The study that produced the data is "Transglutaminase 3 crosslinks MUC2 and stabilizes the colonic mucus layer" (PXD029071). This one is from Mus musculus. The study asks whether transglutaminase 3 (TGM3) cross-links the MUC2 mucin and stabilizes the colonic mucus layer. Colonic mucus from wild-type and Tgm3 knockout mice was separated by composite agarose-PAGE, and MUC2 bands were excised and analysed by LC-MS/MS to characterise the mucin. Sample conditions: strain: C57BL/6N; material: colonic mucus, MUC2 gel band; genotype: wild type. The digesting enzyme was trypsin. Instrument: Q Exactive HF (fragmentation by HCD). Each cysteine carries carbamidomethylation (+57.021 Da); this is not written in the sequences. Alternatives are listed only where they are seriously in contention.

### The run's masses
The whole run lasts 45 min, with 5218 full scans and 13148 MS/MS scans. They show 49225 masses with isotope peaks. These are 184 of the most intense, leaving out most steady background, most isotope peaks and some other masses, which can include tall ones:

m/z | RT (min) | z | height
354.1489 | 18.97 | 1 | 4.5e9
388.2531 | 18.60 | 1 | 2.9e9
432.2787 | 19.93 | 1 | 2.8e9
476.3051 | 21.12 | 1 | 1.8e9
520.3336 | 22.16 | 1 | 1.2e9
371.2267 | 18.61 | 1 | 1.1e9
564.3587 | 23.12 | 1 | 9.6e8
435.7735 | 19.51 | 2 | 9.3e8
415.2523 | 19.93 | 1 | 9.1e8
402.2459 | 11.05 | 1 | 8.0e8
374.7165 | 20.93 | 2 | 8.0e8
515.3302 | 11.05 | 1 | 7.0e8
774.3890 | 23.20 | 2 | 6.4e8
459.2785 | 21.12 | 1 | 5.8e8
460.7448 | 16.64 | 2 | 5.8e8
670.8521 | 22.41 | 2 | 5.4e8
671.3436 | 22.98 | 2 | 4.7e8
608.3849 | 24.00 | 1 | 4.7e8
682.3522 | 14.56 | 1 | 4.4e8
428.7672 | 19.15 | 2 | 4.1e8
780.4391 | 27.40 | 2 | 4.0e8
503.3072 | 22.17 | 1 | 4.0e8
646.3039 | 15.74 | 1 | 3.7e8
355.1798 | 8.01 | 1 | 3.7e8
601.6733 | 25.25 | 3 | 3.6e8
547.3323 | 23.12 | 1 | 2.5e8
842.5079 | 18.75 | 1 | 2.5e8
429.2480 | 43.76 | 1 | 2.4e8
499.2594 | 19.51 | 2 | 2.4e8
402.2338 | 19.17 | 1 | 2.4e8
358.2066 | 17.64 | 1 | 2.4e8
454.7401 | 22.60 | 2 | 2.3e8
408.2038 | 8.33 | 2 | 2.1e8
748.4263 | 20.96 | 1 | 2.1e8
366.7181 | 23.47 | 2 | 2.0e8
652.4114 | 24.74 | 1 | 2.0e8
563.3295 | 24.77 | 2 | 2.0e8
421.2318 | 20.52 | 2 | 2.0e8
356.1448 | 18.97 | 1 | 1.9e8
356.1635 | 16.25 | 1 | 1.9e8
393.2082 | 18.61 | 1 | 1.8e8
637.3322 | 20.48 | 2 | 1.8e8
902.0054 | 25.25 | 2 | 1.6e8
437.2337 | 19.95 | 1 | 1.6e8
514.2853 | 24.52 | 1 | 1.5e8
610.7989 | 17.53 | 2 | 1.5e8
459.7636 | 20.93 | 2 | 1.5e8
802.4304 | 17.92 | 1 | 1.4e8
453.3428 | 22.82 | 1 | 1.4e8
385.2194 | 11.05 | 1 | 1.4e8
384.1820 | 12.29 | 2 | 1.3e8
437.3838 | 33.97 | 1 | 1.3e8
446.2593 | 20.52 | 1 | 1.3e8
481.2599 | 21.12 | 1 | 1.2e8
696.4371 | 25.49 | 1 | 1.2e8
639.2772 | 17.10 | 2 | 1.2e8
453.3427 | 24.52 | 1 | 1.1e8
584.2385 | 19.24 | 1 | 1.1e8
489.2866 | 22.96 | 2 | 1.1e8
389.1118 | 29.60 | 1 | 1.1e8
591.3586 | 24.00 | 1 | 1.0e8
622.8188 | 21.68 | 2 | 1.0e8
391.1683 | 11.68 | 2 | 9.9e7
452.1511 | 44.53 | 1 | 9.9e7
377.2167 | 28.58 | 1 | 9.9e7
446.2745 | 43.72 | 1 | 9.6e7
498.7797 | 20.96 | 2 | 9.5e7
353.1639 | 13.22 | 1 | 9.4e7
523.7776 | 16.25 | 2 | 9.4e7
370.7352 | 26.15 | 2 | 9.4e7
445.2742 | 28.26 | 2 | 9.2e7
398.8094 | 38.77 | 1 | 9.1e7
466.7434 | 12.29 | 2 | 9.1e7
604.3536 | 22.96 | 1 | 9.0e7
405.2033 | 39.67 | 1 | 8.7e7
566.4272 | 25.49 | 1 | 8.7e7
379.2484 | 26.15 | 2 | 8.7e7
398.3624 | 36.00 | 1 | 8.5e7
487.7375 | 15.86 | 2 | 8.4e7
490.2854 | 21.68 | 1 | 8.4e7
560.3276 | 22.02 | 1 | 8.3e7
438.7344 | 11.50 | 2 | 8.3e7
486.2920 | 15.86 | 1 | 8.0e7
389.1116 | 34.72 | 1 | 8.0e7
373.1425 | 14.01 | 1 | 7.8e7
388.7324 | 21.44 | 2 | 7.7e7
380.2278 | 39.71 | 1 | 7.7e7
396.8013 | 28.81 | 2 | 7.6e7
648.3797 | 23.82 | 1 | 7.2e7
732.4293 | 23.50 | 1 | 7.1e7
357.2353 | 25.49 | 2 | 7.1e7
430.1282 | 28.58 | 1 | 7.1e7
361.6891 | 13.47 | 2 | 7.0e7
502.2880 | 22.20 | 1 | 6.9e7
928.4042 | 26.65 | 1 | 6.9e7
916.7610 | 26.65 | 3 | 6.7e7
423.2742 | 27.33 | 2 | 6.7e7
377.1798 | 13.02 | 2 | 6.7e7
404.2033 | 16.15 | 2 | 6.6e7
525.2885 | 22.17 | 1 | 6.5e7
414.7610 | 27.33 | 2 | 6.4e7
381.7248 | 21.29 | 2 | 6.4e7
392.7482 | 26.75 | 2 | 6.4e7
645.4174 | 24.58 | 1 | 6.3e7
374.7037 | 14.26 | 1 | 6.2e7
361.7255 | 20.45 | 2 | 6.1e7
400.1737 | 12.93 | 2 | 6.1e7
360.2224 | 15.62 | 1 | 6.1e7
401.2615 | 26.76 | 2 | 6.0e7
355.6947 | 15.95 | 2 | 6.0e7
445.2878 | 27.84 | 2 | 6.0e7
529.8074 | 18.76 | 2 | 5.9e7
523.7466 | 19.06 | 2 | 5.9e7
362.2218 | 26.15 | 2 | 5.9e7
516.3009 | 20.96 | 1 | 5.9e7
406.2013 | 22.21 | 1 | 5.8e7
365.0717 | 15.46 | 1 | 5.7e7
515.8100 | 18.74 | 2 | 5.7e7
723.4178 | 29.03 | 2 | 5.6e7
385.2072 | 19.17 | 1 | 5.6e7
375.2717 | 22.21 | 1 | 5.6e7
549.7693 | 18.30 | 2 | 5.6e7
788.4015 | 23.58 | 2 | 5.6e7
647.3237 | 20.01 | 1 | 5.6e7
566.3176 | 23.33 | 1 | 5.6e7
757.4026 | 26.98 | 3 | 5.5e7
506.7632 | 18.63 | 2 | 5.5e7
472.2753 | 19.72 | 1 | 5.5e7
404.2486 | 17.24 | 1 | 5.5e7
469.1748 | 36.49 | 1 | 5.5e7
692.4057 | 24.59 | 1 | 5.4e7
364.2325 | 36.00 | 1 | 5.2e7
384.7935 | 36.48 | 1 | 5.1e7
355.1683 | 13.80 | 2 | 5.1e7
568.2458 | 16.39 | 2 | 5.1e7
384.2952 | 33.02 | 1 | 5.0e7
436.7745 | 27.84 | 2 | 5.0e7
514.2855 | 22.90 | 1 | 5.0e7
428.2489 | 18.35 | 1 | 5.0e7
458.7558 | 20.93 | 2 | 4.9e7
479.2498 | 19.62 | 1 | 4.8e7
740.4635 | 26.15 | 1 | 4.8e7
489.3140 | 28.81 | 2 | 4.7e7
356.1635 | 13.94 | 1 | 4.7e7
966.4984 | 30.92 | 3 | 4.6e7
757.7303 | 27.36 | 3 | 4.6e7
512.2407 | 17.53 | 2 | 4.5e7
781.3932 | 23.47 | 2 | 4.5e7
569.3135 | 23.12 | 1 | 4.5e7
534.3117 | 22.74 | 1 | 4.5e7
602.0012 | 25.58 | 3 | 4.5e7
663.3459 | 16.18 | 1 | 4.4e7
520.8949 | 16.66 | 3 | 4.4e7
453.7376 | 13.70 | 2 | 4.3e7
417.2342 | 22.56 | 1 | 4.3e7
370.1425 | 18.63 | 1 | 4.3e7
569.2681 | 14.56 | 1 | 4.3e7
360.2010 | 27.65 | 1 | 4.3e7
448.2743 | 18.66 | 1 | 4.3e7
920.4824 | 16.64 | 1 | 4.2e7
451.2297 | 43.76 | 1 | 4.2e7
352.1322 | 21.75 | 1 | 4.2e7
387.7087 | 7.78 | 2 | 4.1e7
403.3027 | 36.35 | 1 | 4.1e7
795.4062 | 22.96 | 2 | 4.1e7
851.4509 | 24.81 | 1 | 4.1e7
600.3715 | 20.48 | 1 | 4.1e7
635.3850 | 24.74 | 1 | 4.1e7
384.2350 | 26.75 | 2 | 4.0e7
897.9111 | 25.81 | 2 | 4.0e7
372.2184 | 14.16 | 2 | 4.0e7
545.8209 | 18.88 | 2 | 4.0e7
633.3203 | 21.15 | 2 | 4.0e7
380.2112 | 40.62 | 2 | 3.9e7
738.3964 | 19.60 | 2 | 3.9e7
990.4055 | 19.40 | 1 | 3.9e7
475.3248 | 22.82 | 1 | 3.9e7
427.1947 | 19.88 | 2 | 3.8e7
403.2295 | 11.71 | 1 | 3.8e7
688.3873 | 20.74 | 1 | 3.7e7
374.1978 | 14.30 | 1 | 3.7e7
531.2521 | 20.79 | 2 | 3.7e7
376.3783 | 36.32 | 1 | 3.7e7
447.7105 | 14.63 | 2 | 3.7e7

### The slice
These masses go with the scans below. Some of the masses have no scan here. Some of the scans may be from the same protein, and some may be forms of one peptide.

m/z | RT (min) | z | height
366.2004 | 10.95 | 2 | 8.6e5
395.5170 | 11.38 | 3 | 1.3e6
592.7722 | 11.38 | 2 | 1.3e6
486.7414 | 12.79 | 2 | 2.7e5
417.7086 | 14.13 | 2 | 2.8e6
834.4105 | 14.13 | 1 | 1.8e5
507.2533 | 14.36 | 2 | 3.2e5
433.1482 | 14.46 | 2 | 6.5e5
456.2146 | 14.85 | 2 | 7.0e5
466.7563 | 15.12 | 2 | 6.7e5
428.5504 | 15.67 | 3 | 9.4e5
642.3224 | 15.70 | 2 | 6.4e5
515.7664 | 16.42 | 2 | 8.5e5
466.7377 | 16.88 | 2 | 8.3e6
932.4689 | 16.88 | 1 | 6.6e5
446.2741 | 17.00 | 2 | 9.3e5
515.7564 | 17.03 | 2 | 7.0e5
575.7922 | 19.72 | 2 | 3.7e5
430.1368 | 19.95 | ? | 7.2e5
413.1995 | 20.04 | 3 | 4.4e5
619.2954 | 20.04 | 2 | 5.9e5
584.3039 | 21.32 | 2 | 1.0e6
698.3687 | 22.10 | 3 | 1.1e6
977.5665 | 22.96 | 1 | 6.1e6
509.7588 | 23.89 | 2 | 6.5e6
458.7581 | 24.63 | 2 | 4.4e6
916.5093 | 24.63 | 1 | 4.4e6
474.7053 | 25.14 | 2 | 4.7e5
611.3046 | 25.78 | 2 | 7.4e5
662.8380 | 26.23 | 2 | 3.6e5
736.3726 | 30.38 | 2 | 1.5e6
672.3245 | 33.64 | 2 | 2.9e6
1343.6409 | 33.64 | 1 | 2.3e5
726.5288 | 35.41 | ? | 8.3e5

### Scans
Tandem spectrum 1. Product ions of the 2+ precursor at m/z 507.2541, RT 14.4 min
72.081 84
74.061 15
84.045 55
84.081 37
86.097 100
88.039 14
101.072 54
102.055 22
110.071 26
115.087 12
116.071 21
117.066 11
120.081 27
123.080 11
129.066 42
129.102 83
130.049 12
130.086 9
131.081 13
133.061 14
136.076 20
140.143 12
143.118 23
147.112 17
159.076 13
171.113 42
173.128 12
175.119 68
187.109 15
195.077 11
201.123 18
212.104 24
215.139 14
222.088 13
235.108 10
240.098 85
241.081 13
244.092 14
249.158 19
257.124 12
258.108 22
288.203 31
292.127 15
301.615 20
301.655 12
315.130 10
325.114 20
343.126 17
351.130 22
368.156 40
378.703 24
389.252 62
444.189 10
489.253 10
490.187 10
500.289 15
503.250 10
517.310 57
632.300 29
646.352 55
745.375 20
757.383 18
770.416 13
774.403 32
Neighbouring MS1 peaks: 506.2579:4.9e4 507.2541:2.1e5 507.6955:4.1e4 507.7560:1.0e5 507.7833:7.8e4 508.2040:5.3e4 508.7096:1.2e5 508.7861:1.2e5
Best match: [-17.0265]-QQQEQTLR
P(correct): 99%
From: Epiplakin (Eppk1, Q8R0W0)
Labelled peaks:
74.061 → T immonium
84.045 → a1
86.097 → L/I immonium
101.072 → Q immonium
102.055 → E immonium
175.119 → y1
212.104 → a2
215.139 → int. TL
222.088 → b2-H2O
240.098 → b2
257.124 → int. QQ
258.108 → int. QE
288.203 → y2
351.130 → b3-NH3
368.156 → b3
378.703 → y6-H2O 2+
389.252 → y3
517.310 → y4
646.352 → y5
757.383 → y6-NH3
774.403 → y6

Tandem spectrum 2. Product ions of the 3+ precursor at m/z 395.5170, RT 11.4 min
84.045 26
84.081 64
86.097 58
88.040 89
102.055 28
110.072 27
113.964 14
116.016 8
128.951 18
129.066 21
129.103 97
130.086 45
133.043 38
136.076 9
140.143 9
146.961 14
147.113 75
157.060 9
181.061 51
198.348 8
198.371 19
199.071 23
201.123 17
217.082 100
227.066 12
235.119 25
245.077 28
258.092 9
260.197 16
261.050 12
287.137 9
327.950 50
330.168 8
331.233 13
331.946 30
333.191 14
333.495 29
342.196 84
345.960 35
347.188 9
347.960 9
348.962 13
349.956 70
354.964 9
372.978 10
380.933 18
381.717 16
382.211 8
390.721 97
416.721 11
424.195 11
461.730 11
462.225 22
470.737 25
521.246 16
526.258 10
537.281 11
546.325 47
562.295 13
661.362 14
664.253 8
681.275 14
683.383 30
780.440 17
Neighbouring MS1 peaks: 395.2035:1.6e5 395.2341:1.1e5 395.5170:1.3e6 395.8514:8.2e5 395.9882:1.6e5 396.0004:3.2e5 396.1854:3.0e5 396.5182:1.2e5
Best match: DECPHSQALK
P(correct): 99%
From: Anterior gradient protein 2 homolog (Agr2, O88312)
Labelled peaks:
84.045 → E-H2O immonium
84.081 → K-NH3 immonium
86.097 → L/I immonium
88.040 → a1
102.055 → E immonium
110.072 → H immonium
129.103 → y1-H2O
130.086 → y1-NH3
133.043 → C(cam) immonium
147.113 → y1
217.082 → a2
227.066 → b2-H2O
235.119 → int. PH
245.077 → b2
258.092 → int. CP
260.197 → y2
287.137 → int. SQA
331.233 → y3
333.191 → y6-H2O 2+
342.196 → y6 2+
381.717 → y7-H2O 2+
382.211 → y7-NH3 2+
390.721 → y7 2+
424.195 → int. HSQA
461.730 → y8-H2O 2+
462.225 → y8-NH3 2+
470.737 → y8 2+
521.246 → int. PHSQA
526.258 → y9-H2O 2+
546.325 → y5
683.383 → y6
780.440 → y7

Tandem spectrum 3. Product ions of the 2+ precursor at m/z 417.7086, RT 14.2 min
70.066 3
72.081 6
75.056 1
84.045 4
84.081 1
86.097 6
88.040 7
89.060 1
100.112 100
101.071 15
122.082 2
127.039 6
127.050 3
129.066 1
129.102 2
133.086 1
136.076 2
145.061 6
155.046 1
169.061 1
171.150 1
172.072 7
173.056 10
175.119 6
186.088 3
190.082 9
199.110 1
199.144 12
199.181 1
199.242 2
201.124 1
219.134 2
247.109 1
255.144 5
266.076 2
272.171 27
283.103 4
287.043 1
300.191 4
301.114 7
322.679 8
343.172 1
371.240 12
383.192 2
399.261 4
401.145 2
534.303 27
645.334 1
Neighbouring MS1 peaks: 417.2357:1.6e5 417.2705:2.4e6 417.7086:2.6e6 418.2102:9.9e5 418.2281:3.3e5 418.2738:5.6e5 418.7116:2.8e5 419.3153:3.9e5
Best match: DGQYVPR
P(correct): 98%
From: Anterior gradient protein 2 homolog (Agr2, O88312) (or a close relative)
Labelled peaks:
70.066 → P immonium
72.081 → V immonium
84.045 → Q-NH3 immonium
88.040 → a1
101.071 → Q immonium
136.076 → Y immonium
145.061 → a2
155.046 → b2-H2O
173.056 → b2
175.119 → y1
255.144 → y2-NH3
272.171 → y2
283.103 → b3-H2O
301.114 → b3
371.240 → y3
534.303 → y4
645.334 → y5-NH3

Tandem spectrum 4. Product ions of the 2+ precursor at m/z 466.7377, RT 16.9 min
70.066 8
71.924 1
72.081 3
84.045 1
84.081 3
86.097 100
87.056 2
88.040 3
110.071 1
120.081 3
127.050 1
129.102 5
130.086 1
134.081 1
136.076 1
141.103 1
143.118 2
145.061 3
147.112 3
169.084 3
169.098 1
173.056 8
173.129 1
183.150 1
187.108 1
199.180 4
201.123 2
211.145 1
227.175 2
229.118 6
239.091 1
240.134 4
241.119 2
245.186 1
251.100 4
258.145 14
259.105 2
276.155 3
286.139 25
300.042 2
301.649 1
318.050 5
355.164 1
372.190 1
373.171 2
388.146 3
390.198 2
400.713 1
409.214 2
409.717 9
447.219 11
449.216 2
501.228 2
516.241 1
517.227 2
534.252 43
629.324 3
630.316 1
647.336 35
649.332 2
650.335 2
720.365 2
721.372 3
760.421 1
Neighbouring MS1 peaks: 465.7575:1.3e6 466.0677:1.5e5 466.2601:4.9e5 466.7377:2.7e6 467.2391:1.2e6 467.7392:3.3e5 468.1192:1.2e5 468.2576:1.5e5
Best match: DGLLSGNEK
P(correct): 99%
From: Keratin, type I cytoskeletal 19 (Krt19, P19001) (or a close relative)
Labelled peaks:
84.045 → E-H2O immonium
84.081 → K-NH3 immonium
86.097 → L/I immonium
87.056 → N immonium
88.040 → a1
129.102 → y1-H2O
130.086 → y1-NH3
145.061 → a2
147.112 → y1
173.056 → b2
173.129 → int. LS-CO
199.180 → int. LL-CO
201.123 → int. LS
227.175 → int. LL
258.145 → a3
259.105 → int. SGN
276.155 → y2
286.139 → b3
372.190 → y3-H2O
373.171 → y3-NH3
388.146 → int. SGNE
390.198 → y3
400.713 → y8-NH3 2+
447.219 → y4
516.241 → y5-H2O
517.227 → y5-NH3
534.252 → y5
629.324 → y6-H2O
647.336 → y6
760.421 → y7

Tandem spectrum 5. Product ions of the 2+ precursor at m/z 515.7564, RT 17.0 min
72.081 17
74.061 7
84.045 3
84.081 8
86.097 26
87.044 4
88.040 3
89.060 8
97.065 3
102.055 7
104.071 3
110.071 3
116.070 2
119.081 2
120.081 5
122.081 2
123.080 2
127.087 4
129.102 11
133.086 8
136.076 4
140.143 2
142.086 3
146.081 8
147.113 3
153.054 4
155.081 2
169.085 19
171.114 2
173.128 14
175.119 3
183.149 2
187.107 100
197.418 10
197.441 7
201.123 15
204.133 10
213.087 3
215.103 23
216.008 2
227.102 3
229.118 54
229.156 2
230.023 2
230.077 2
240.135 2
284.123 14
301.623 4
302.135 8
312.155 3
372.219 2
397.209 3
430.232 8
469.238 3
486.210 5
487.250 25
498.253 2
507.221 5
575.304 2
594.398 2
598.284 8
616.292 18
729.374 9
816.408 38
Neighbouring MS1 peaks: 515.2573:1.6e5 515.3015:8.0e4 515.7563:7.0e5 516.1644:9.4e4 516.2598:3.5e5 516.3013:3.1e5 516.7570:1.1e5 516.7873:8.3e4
Best match: DVSIEGPEGK
P(correct): 50%
Other possibilities: DVSLEGPEGK - 50%
From: AHNAK nucleoprotein (Ahnak, E9Q616)
Labelled peaks (first sequence):
72.081 → V immonium
84.045 → E-H2O immonium
84.081 → K-NH3 immonium
86.097 → L/I immonium
88.040 → a1
102.055 → E immonium
127.087 → int. GP-CO
129.102 → y1-H2O
147.113 → y1
155.081 → int. GP
173.128 → int. SI-CO
187.107 → a2
201.123 → int. SI
204.133 → y2
215.103 → b2
227.102 → int. PE
284.123 → b3-H2O
302.135 → b3
397.209 → b4-H2O
430.232 → y4
469.238 → y5-H2O
487.250 → y5
598.284 → y6-H2O
616.292 → y6
729.374 → y7
816.408 → y8

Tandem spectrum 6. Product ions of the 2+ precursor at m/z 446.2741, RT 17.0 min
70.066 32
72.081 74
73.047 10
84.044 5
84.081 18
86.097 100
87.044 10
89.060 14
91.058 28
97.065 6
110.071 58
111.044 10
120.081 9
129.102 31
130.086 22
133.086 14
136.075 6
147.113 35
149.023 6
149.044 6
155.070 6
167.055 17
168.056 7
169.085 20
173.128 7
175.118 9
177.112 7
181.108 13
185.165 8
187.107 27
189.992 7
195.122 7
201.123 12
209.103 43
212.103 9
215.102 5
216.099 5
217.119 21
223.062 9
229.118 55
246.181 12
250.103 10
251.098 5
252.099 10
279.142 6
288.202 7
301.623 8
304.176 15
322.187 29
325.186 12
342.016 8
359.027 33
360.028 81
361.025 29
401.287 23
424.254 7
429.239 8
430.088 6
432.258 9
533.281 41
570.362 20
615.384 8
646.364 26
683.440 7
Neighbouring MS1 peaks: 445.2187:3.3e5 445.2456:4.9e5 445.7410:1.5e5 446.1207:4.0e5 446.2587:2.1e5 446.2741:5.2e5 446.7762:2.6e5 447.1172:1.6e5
Best match: HAIPNLVK
P(correct): 90%
From: Catenin delta-1 (Ctnnd1, P30999)
Labelled peaks:
70.066 → P immonium
72.081 → V immonium
84.081 → K-NH3 immonium
86.097 → L/I immonium
110.071 → H immonium
129.102 → y1-H2O
130.086 → y1-NH3
147.113 → y1
181.108 → a2
209.103 → b2
212.103 → int. PN
246.181 → y2
304.176 → b3-H2O
322.187 → b3
325.186 → int. IPN
424.254 → int. PNLV
533.281 → b5
570.362 → y5
646.364 → b6
683.440 → y6

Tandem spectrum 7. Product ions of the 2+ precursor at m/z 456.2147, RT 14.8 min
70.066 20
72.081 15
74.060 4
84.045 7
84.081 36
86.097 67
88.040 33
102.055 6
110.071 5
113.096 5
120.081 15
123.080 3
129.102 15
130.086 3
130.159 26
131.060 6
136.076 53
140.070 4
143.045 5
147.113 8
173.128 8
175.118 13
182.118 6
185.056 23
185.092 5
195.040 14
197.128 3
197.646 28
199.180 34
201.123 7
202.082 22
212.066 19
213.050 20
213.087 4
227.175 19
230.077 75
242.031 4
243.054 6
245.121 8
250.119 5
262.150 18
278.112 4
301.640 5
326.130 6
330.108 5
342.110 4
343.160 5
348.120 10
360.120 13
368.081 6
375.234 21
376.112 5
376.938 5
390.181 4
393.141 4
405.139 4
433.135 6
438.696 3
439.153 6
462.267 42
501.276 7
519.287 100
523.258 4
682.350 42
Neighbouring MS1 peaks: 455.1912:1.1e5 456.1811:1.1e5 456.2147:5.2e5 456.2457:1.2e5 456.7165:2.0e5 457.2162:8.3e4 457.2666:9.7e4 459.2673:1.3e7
Best match: DNYGSLSR
P(correct): 99%
From: Catenin delta-1 (Ctnnd1, P30999)
Labelled peaks:
86.097 → L/I immonium
88.040 → a1
136.076 → Y immonium
173.128 → int. SL-CO
175.118 → y1
201.123 → int. SL
202.082 → a2
212.066 → b2-H2O
213.050 → b2-NH3
230.077 → b2
245.121 → y2-NH3
250.119 → int. NY-CO
262.150 → y2
278.112 → int. NY
375.234 → y3
376.112 → b3-NH3
393.141 → b3
433.135 → b4-NH3
462.267 → y4
501.276 → y5-H2O
519.287 → y5
682.350 → y6

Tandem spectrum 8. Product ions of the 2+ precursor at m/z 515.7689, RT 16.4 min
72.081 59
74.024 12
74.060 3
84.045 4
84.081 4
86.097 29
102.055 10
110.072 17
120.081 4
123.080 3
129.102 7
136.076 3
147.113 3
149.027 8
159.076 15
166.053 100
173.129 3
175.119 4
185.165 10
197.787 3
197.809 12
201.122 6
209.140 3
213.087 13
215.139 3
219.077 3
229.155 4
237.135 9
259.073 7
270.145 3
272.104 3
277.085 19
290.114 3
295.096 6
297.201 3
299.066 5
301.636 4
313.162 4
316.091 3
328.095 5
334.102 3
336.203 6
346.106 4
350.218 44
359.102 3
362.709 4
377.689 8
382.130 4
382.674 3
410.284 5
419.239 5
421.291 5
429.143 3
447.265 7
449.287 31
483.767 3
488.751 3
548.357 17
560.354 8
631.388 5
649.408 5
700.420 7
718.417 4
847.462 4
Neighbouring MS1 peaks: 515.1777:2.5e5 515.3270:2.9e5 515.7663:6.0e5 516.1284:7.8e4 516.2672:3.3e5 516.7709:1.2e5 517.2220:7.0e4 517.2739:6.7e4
Best match: VIHVVTSEM[+15.9949]
P(correct): 90%
From: Catenin alpha-1 (Ctnna1, P26231)
Labelled peaks:
72.081 → V immonium
74.060 → T immonium
84.045 → E-H2O immonium
86.097 → L/I immonium
102.055 → E immonium
110.072 → H immonium
166.053 → y1
173.129 → int. VT-CO
185.165 → a2
201.122 → int. VT
209.140 → int. HV-CO
237.135 → int. HV
277.085 → y2-H2O
295.096 → y2
336.203 → int. HVV
350.218 → b3
382.130 → y3
421.291 → a4
449.287 → b4
483.767 → prec-CH4SO 2+
548.357 → b5
631.388 → b6-H2O
649.408 → b6
718.417 → b7-H2O
847.462 → b8-H2O

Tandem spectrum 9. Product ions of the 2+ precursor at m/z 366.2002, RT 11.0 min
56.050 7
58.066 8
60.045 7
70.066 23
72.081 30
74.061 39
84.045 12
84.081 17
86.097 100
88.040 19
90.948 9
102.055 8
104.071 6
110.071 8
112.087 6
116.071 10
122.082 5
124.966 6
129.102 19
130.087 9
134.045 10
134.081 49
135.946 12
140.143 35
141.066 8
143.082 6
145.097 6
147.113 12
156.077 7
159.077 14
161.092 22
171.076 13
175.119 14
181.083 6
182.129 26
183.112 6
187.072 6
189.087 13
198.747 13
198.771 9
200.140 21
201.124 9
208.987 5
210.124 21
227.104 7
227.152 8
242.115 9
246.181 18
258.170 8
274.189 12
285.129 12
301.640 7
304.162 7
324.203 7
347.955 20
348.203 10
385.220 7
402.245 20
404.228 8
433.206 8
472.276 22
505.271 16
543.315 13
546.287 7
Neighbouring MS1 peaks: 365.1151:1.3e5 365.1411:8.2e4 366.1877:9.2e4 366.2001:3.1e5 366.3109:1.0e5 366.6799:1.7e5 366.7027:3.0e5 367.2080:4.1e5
Best match: TSAPEVK
P(correct): 85%
Other possibilities: something unlisted - 15%
From: AHNAK nucleoprotein (Ahnak, E9Q616)
Labelled peaks:
60.045 → S immonium
70.066 → P immonium
72.081 → V immonium
74.061 → a1
84.045 → E-H2O immonium
84.081 → K-NH3 immonium
102.055 → E immonium
129.102 → y1-H2O
130.087 → y1-NH3
147.113 → y1
161.092 → a2
171.076 → b2-H2O
189.087 → b2
242.115 → b3-H2O
246.181 → y2
472.276 → y4
543.315 → y5

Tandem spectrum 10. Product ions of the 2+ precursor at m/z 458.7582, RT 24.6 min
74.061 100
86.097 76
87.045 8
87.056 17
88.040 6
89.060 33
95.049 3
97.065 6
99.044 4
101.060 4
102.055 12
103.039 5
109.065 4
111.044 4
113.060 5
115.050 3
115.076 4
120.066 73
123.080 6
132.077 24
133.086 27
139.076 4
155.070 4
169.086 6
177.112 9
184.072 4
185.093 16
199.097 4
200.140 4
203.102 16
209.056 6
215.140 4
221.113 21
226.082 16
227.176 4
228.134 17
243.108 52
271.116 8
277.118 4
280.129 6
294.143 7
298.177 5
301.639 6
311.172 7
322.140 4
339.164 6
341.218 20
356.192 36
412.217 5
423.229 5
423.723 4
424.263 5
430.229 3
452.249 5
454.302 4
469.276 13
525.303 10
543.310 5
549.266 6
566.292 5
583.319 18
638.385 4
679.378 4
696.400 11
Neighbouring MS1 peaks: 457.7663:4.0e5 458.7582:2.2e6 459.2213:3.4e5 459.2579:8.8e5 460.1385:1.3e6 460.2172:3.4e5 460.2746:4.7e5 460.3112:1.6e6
Best match: NQILNLTT
P(correct): 99%
From: Keratin, type I cytoskeletal 10 (KRT10, P13645, Homo sapiens) (or a close relative), a common contaminant
Labelled peaks:
74.061 → T immonium
86.097 → L/I immonium
87.056 → a1
102.055 → y1-H2O
120.066 → y1
200.140 → int. LN-CO
203.102 → y2-H2O
215.140 → int. LT
221.113 → y2
226.082 → b2-NH3
227.176 → int. IL
228.134 → int. LN
243.108 → b2
339.164 → b3-NH3
341.218 → int. ILN
356.192 → b3
430.229 → y4-H2O
452.249 → b4-NH3
454.302 → int. ILNL
469.276 → b4
543.310 → y5-H2O
566.292 → b5-NH3
583.319 → b5
679.378 → b6-NH3
696.400 → b6

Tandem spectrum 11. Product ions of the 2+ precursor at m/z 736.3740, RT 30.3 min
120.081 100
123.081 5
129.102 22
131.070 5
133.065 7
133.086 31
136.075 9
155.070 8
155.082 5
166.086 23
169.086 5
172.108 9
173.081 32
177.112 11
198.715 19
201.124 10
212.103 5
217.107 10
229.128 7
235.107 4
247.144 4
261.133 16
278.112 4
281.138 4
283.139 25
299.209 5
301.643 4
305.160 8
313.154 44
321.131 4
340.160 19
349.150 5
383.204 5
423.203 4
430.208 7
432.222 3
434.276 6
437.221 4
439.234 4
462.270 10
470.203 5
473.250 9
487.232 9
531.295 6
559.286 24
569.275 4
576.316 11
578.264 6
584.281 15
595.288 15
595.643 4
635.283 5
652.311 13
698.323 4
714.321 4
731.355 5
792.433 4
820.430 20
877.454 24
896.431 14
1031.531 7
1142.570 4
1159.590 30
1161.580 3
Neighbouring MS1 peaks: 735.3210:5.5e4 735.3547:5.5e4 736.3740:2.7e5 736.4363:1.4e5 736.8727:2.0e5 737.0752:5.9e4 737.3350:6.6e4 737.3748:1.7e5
Best match: KVAYNPFGPGQFF
P(correct): 99%
From: Galectin-4 (Lgals4, Q8K419)
Labelled peaks:
120.081 → F immonium
136.075 → Y immonium
155.082 → int. GP
166.086 → y1
212.103 → int. NP
235.107 → int. AY
278.112 → int. YN
283.139 → int. PGQ
299.209 → b3
313.154 → y2
340.160 → int. GPGQ
349.150 → int. AYN
423.203 → y3-H2O
430.208 → int. PGQF
434.276 → a4
439.234 → b8 2+
462.270 → b4
559.286 → b5-NH3
576.316 → b5
578.264 → y5-NH3
584.281 → int. PFGPGQ
595.288 → y5
635.283 → y6-NH3
652.311 → y6
820.430 → b7
877.454 → b8
896.431 → y8
1031.531 → b10
1142.570 → b11-NH3
1159.590 → b11

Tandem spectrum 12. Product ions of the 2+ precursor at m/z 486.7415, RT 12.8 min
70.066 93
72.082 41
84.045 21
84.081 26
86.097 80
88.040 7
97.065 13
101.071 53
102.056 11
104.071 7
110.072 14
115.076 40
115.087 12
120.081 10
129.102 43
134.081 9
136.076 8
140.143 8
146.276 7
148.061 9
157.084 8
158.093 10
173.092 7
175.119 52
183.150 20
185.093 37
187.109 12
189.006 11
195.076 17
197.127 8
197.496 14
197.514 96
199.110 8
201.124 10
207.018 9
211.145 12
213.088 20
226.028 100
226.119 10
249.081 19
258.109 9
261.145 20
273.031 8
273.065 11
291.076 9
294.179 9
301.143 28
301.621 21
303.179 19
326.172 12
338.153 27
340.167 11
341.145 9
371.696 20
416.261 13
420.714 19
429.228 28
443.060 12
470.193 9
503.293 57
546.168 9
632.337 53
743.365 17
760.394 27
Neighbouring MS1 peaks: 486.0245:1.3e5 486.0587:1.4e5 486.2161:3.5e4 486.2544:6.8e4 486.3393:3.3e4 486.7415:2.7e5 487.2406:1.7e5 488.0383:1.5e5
Best match: [-17.0265]-QTQESIQR
P(correct): 99%
From: Putative monooxygenase p33MONOX (P33monox, Q9DBN4)
Labelled peaks:
84.045 → a1
86.097 → L/I immonium
101.071 → Q immonium
102.056 → E immonium
158.093 → y1-NH3
175.119 → y1
185.093 → a2
195.076 → b2-H2O
213.088 → b2
303.179 → y2
341.145 → b3
371.696 → y6-H2O 2+
416.261 → y3
470.193 → b4
503.293 → y4
632.337 → y5
743.365 → y6-NH3
760.394 → y6

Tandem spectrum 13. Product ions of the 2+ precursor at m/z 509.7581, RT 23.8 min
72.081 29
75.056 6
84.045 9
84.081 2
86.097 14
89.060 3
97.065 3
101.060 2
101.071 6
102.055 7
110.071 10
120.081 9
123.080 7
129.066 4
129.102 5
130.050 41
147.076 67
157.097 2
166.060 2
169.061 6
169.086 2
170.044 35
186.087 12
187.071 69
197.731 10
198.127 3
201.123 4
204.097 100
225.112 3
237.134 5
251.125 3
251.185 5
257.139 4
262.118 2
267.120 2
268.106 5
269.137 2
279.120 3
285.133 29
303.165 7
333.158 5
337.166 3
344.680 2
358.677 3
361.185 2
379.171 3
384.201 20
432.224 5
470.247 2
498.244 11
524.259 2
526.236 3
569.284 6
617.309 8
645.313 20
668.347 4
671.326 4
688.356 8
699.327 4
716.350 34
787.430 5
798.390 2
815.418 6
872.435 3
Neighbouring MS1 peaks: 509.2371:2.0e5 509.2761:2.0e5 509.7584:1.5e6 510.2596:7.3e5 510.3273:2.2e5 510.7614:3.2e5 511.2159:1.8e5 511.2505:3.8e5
Best match: FHVNFAVGQ
P(correct): 99%
From: Galectin-4 (Lgals4, Q8K419) (or a close relative)
Labelled peaks:
72.081 → V immonium
84.045 → Q-NH3 immonium
101.071 → Q immonium
110.071 → H immonium
120.081 → F immonium
129.066 → y1-H2O
129.102 → int. VG-CO
130.050 → y1-NH3
147.076 → y1
157.097 → int. VG
186.087 → y2-H2O
187.071 → y2-NH3
204.097 → y2
237.134 → int. HV
257.139 → a2
262.118 → int. NF
267.120 → b2-H2O
285.133 → b2
303.165 → y3
358.677 → b6 2+
361.185 → int. VNF
384.201 → b3
432.224 → int. VNFA
470.247 → a4
498.244 → b4
645.313 → b5
688.356 → a6
699.327 → b6-NH3
716.350 → b6
798.390 → b7-NH3
815.418 → b7
872.435 → b8

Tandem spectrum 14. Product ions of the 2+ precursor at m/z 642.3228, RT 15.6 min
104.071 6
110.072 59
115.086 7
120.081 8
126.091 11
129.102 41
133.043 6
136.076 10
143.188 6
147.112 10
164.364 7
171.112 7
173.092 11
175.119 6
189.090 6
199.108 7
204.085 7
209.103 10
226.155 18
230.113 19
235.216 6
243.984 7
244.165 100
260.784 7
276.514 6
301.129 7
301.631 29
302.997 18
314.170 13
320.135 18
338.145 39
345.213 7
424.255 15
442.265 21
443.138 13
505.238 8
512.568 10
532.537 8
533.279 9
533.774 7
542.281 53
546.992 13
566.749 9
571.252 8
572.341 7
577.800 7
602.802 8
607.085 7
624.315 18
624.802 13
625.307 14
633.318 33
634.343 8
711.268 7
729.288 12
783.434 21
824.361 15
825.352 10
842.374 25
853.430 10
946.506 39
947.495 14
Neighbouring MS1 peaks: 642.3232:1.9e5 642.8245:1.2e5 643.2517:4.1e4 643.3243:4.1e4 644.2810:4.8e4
Best match: EAHYNNLPTPK
P(correct): 99%
From: Keratin, type I cytoskeletal 19 (Krt19, P19001) (or a close relative)
Labelled peaks:
110.072 → H immonium
129.102 → y1-H2O
136.076 → Y immonium
147.112 → y1
171.112 → int. PT-CO
173.092 → a2
199.108 → int. PT
209.103 → int. AH
226.155 → y2-H2O
244.165 → y2
301.129 → int. HY
320.135 → b3-H2O
338.145 → b3
345.213 → y3
424.255 → y4-H2O
442.265 → y4
505.238 → int. YNNL
533.279 → y9-H2O 2+
533.774 → y9-NH3 2+
542.281 → y9 2+
577.800 → y10 2+
633.318 → prec-H2O 2+
729.288 → b6
783.434 → y7
824.361 → b7-H2O
825.352 → b7-NH3
842.374 → b7
946.506 → y8

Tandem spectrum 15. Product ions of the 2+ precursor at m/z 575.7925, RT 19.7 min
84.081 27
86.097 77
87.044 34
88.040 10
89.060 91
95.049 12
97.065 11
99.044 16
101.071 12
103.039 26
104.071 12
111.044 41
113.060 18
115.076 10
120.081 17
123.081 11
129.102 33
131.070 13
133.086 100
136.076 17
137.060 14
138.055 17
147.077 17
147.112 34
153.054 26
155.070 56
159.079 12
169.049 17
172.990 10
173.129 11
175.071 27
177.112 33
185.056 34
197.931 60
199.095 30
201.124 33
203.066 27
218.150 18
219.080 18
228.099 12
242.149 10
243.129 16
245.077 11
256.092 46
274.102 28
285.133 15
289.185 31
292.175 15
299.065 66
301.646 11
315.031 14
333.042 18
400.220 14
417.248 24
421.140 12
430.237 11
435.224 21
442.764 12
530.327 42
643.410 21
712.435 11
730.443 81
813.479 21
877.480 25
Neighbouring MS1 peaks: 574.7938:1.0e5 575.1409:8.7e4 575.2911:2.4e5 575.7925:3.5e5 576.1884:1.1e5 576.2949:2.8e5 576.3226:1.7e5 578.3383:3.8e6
Best match: DSAM[+15.9949]SLIQAAK
P(correct): 99%
From: Catenin alpha-1 (Ctnna1, P26231)
Labelled peaks:
84.081 → K-NH3 immonium
86.097 → L/I immonium
88.040 → a1
101.071 → Q immonium
129.102 → y1-H2O
147.112 → y1
175.071 → a2
185.056 → b2-H2O
201.124 → y2-NH3
203.066 → b2
218.150 → y2
256.092 → b3-H2O
274.102 → b3
289.185 → y3
400.220 → y4-NH3
417.248 → y4
421.140 → b4
430.237 → y8-H2O 2+
530.327 → y5
643.410 → y6
712.435 → y7-H2O
730.443 → y7
813.479 → y8-CH4SO
877.480 → y8

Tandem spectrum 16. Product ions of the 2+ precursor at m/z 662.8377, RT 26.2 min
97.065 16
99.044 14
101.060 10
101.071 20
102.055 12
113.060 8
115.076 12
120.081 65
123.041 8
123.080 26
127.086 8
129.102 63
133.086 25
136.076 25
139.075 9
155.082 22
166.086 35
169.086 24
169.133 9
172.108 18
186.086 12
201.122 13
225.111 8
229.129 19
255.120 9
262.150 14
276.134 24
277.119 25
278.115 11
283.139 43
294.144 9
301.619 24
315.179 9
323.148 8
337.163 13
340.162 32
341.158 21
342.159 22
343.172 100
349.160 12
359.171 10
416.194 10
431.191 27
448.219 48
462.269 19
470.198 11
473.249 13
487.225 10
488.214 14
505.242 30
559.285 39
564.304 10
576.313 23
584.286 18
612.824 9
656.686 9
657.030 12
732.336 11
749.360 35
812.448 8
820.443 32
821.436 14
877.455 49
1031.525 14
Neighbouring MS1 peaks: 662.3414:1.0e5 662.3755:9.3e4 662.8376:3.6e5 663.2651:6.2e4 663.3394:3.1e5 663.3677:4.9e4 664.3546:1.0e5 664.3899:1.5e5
Against scan 11, this peptide measures about 147.07 Da lighter. Shared peaks include that scan's b4, b5, b8, b10 and y1. Moved by the same mass: that scan's y5 to 448.219 (y4 here), y6 to 505.242 (y5 here), y8 to 749.360 (y7 here).
Best match: KVAYNPFGPGQF
P(correct): 99%
From: Galectin-4 (Lgals4, Q8K419)
Labelled peaks:
101.071 → Q immonium
120.081 → F immonium
136.076 → Y immonium
166.086 → y1
276.134 → y2-H2O
277.119 → y2-NH3
283.139 → int. PGQ
294.144 → y2
340.162 → int. GPGQ
359.171 → int. NPF
416.194 → int. NPFG
431.191 → y4-NH3
448.219 → y4
462.269 → b4
488.214 → y5-NH3
505.242 → y5
559.285 → b5-NH3
576.313 → b5
584.286 → int. PFGPGQ
732.336 → y7-NH3
749.360 → y7
877.455 → b8
1031.525 → b10

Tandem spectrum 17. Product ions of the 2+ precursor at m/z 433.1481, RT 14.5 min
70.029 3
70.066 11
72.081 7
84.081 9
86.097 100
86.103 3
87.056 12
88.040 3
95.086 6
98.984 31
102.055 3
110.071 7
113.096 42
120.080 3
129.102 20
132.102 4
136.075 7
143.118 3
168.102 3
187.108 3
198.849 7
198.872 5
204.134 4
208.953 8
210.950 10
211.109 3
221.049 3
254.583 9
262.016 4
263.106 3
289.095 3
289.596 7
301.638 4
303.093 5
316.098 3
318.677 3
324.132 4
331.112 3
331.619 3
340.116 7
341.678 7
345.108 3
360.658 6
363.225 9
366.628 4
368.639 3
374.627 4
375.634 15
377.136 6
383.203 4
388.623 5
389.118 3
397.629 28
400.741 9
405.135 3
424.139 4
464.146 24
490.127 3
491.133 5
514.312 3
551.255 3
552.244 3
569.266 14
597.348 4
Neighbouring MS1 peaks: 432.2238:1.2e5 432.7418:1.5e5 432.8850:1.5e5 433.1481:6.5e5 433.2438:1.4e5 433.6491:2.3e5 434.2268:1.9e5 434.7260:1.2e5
Best match: none found

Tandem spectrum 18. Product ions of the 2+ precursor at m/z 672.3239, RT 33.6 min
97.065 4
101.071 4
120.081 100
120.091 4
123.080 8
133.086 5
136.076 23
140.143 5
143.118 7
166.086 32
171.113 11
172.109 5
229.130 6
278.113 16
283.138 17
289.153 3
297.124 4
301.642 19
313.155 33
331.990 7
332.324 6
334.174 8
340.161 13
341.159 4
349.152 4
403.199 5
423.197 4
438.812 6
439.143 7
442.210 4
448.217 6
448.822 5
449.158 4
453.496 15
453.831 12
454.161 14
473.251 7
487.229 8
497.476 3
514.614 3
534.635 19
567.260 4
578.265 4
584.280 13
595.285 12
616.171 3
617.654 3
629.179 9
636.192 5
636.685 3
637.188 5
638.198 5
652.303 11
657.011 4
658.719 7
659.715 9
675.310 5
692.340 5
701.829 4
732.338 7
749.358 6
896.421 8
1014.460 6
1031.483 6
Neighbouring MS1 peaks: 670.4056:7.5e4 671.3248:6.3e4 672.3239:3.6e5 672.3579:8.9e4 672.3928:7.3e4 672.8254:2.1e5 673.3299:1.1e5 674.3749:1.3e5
Compared with scan 11, the neutral mass is about 128.10 Da lighter. The peaks in common include scan 11's y1, y2, y5, y6 and y8. Shifted by that mass: that scan's b3 to 171.113 (b2 here), b4 to 334.174 (b3 here), b5 to 448.217 (b4 here), b7 to 692.340 (b6 here), b8 to 749.358 (b7 here).
Best match: VAYNPFGPGQFF
P(correct): 99%
From: Galectin-4 (Lgals4, Q8K419) (or a close relative)
Labelled peaks:
101.071 → Q immonium
120.081 → F immonium
136.076 → Y immonium
143.118 → a2
166.086 → y1
171.113 → b2
278.113 → int. YN
283.138 → int. PGQ
313.155 → y2
334.174 → b3
340.161 → int. GPGQ
349.152 → int. AYN
448.217 → b4
578.265 → y5-NH3
584.280 → int. PFGPGQ
595.285 → y5
652.303 → y6
675.310 → b6-NH3
692.340 → b6
732.338 → b7-NH3
749.358 → b7
896.421 → y8
1014.460 → b10-NH3
1031.483 → b10

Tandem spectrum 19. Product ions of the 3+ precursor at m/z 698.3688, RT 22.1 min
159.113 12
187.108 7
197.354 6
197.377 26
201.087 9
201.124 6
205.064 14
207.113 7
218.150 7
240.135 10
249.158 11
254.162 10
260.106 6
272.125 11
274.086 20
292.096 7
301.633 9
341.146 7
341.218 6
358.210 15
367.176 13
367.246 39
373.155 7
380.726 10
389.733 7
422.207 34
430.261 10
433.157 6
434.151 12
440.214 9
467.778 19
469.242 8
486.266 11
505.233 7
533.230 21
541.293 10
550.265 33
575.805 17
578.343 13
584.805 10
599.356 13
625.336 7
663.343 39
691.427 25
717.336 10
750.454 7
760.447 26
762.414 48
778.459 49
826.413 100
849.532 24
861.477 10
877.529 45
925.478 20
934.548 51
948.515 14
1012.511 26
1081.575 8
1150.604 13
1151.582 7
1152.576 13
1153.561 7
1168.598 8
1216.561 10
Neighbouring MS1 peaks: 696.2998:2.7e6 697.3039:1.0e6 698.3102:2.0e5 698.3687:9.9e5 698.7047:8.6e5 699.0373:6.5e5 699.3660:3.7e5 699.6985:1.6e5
Best match: RPIPGGLSVGM[+15.9949]SVYIQGM[+15.9949]AK
P(correct): 99%
From: Galectin-4 (Lgals4, Q8K419)
Labelled peaks:
159.113 → int. SV-CO
187.108 → int. SV
201.124 → y2-NH3
205.064 → int. GM[+15.9949]
218.150 → y2
254.162 → b2
274.086 → int. GM[+15.9949]S-H2O
292.096 → int. GM[+15.9949]S
358.210 → y4-CH4SO
367.246 → b3
380.726 → b8-H2O 2+
389.733 → b8 2+
422.207 → y4
430.261 → b9-H2O 2+
467.778 → b10 2+
486.266 → y5-CH4SO
533.230 → y5-NH3
541.293 → b11 2+
550.265 → y5
575.805 → b12-H2O 2+
578.343 → b6
584.805 → b12 2+
599.356 → y6-CH4SO
625.336 → b13-H2O 2+
663.343 → y6
691.427 → b7
760.447 → b8-H2O
762.414 → y7-CH4SO
778.459 → b8
826.413 → y7
849.532 → a9
877.529 → b9
925.478 → y8
934.548 → b10
948.515 → y9-CH4SO
1012.511 → y9
1081.575 → b11
1150.604 → b12-H2O
1151.582 → b12-NH3
1152.576 → y11-CH4SO
1168.598 → b12
1216.561 → y11

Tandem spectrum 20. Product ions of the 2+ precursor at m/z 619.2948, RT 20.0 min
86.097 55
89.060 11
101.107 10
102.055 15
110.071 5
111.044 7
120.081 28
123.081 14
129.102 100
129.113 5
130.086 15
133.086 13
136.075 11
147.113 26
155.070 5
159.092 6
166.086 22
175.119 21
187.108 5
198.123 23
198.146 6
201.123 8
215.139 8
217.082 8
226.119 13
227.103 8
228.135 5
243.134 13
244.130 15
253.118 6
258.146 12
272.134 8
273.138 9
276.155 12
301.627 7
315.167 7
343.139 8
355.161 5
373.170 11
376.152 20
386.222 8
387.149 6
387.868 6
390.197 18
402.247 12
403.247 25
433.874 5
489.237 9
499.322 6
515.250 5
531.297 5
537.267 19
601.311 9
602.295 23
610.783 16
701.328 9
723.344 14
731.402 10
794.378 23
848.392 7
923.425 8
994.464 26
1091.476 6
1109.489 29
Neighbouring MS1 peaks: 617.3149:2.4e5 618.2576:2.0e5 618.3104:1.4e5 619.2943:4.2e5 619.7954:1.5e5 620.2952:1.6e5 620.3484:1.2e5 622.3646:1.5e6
Best match: KDAEAWFNEK
P(correct): 99%
From: Keratin, type I cytoskeletal 10 (KRT10, P13645, Homo sapiens) (or a close relative), a common contaminant
Labelled peaks:
101.107 → a1
102.055 → E immonium
120.081 → F immonium
129.102 → y1-H2O
130.086 → y1-NH3
147.113 → y1
159.092 → W immonium
226.119 → b2-H2O
227.103 → b2-NH3
244.130 → b2
258.146 → y2-H2O
276.155 → y2
315.167 → b3
373.170 → y3-NH3
387.149 → int. DAEA
390.197 → y3
515.250 → b5
537.267 → y4
610.783 → prec-NH3 2+
701.328 → b6
723.344 → y5
794.378 → y6
848.392 → b7
923.425 → y7
994.464 → y8
1091.476 → b9
1109.489 → y9

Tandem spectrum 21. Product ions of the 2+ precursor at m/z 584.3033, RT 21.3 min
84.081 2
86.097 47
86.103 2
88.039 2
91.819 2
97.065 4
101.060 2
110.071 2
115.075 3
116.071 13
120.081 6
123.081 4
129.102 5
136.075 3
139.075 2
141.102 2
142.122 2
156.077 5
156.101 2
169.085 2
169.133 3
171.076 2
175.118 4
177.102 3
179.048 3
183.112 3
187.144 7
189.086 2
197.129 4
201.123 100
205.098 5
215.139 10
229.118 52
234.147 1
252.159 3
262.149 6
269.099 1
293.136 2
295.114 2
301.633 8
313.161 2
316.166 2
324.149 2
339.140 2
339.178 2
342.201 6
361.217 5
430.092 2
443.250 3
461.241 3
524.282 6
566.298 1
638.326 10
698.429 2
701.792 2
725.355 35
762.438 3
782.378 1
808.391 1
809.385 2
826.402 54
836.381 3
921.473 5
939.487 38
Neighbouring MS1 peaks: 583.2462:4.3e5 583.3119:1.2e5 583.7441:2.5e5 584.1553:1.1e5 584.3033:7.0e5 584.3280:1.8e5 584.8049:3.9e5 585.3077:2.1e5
Best match: DILTSNYVSR
P(correct): 99%
From: Epiplakin (Eppk1, Q8R0W0)
Labelled peaks:
86.097 → L/I immonium
88.039 → a1
136.075 → Y immonium
171.076 → int. TS-H2O
175.118 → y1
187.144 → int. LT-CO
189.086 → int. TS
197.129 → int. LT-H2O
201.123 → a2
215.139 → int. LT
229.118 → b2
262.149 → y2
342.201 → b3
361.217 → y3
443.250 → b4
461.241 → y8-H2O 2+
524.282 → y4
638.326 → y5
725.355 → y6
808.391 → y7-H2O
809.385 → y7-NH3
826.402 → y7
921.473 → y8-H2O
939.487 → y8

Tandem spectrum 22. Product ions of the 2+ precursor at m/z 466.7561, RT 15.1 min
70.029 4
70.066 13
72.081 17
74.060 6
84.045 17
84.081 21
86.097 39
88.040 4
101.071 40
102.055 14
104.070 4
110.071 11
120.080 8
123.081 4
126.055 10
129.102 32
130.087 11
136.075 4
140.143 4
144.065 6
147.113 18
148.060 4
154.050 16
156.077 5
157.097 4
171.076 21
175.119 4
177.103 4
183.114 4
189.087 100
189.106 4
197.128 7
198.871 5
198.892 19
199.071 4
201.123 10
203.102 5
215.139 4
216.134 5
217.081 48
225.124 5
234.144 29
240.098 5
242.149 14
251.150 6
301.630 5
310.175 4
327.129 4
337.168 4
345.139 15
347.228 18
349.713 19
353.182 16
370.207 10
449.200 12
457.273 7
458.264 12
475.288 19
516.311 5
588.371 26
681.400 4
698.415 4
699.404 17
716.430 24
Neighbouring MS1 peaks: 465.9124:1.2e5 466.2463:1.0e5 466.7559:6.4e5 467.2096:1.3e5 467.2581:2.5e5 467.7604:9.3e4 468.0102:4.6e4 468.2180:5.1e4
Best match: SEQIQISK
P(correct): 99%
From: Keratin, type I cytoskeletal 19 (Krt19, P19001) (or a close relative)
Labelled peaks:
84.045 → E-H2O immonium
84.081 → K-NH3 immonium
86.097 → L/I immonium
101.071 → Q immonium
102.055 → E immonium
129.102 → y1-H2O
130.087 → y1-NH3
147.113 → y1
183.114 → int. IS-H2O
189.087 → a2
199.071 → b2-H2O
201.123 → int. IS
216.134 → y2-H2O
217.081 → b2
234.144 → y2
242.149 → int. QI
327.129 → b3-H2O
345.139 → b3
347.228 → y3
349.713 → y6-H2O 2+
370.207 → int. QIQ
457.273 → y4-H2O
458.264 → y4-NH3
475.288 → y4
588.371 → y5
698.415 → y6-H2O
699.404 → y6-NH3
716.430 → y6

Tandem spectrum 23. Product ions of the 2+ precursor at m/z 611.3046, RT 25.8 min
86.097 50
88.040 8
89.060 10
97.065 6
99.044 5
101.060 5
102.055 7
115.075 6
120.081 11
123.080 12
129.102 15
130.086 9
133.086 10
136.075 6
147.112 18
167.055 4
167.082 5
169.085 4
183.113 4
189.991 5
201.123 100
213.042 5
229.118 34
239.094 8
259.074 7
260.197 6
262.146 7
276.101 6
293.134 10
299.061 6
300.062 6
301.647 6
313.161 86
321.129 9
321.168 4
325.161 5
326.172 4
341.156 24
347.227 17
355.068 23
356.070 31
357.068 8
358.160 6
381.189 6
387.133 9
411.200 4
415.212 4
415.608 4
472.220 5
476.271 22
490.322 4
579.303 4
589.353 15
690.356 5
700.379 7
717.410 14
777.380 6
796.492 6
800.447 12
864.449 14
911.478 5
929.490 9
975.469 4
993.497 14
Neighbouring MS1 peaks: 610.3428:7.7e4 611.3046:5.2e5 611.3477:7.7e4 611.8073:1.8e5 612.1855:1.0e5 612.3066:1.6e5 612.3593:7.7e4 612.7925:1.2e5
Best match: DLEM[+15.9949]QIESLK
P(correct): 99%
From: Keratin, type I cytoskeletal 19 (Krt19, P19001) (or a close relative)
Labelled peaks:
86.097 → L/I immonium
88.040 → a1
102.055 → E immonium
129.102 → y1-H2O
130.086 → y1-NH3
147.112 → y1
201.123 → a2
229.118 → b2
260.197 → y2
276.101 → int. M[+15.9949]Q
347.227 → y3
358.160 → b3
476.271 → y4
579.303 → prec-CH4SO 2+
589.353 → y5
700.379 → y6-NH3
717.410 → y6
800.447 → y7-CH4SO
864.449 → y7
929.490 → y8-CH4SO
993.497 → y8

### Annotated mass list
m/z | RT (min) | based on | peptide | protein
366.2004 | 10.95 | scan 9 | TSAPEVK | Ahnak
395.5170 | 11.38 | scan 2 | DECPHSQALK | Agr2
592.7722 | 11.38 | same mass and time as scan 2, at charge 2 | DECPHSQALK | Agr2
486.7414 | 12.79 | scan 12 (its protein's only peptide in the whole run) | [-17.0265]-QTQESIQR | P33monox (rests on one peptide)
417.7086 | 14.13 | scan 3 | DGQYVPR | Agr2 (or a close relative)
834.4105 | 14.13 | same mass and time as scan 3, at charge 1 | DGQYVPR | Agr2 (or a close relative)
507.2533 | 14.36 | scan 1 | [-17.0265]-QQQEQTLR | Eppk1
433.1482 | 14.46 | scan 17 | unlabelled | -
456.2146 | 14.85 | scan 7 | DNYGSLSR | Ctnnd1
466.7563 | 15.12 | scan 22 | SEQIQISK | Krt19 (or a close relative)
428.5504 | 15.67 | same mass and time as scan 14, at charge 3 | EAHYNNLPTPK | Krt19 (or a close relative)
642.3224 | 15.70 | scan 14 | EAHYNNLPTPK | Krt19 (or a close relative)
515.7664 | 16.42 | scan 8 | VIHVVTSEM[+15.9949] | Ctnna1
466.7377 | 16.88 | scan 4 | DGLLSGNEK | Krt19 (or a close relative)
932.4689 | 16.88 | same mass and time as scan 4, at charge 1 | DGLLSGNEK | Krt19 (or a close relative)
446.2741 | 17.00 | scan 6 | HAIPNLVK | Ctnnd1
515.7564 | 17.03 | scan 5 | DVSIEGPEGK (I or L uncertain) | Ahnak
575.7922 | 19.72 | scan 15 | DSAM[+15.9949]SLIQAAK | Ctnna1
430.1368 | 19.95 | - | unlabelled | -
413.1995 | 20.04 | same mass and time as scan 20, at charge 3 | KDAEAWFNEK | KRT10 of Homo sapiens (or a close relative), a contaminant
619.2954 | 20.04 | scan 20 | KDAEAWFNEK | KRT10 of Homo sapiens (or a close relative), a contaminant
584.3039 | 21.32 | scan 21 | DILTSNYVSR | Eppk1
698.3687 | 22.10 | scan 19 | RPIPGGLSVGM[+15.9949]SVYIQGM[+15.9949]AK | Lgals4
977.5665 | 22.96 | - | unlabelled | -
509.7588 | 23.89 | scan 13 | FHVNFAVGQ | Lgals4 (or a close relative)
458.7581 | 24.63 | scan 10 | NQILNLTT | KRT10 of Homo sapiens (or a close relative), a contaminant
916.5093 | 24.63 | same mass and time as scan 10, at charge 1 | NQILNLTT | KRT10 of Homo sapiens (or a close relative), a contaminant
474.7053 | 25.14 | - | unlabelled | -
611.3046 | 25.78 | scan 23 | DLEM[+15.9949]QIESLK | Krt19 (or a close relative)
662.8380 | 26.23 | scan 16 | KVAYNPFGPGQF | Lgals4
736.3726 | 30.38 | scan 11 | KVAYNPFGPGQFF | Lgals4
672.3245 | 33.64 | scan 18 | VAYNPFGPGQFF | Lgals4 (or a close relative)
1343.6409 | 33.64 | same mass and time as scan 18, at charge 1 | VAYNPFGPGQFF | Lgals4 (or a close relative)
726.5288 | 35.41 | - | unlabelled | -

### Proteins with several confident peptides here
- Scans 1 and 21: 2 peptides of Epiplakin (Eppk1, Q8R0W0). These scans cover residues 2538-2547 and 2621-2628 of its 6548 residues.
- Scans 2 and 3: 2 peptides of Anterior gradient protein 2 homolog (Agr2, O88312). These scans cover residues 79-88 and 121-127 of its 175 residues. 1 of the peptides could also come from a close relative.
- Scans 4, 14, 22 and 23: 4 peptides of Keratin, type I cytoskeletal 19 (Krt19, P19001). These scans cover residues 76-84, 202-211, 289-296 and 391-401 of its 403 residues. 1 of the peptides could also come from a close relative.
- Scans 5 and 9: 2 peptides of AHNAK nucleoprotein (Ahnak, E9Q616). These scans cover residues 526-532 and 1167-1176 of its 5656 residues.
- Scans 6 and 7: 2 peptides of Catenin delta-1 (Ctnnd1, P30999). These scans cover residues 226-233 and 750-757 of its 938 residues.
- Scans 8 and 15: 2 peptides of Catenin alpha-1 (Ctnna1, P26231). These scans cover residues 552-560 and 813-823 of its 906 residues.
- Scans 10 and 20: 2 peptides of Keratin, type I cytoskeletal 10 (KRT10, P13645, Homo sapiens), a common contaminant. These scans cover residues 208-215 and 334-343 of its 584 residues.
- Scans 11, 13, 16, 18 and 19: 5 peptides of Galectin-4 (Lgals4, Q8K419). These scans cover residues 21-40, 46-54 and 265-277 of its 326 residues. 2 of the peptides could also come from a close relative.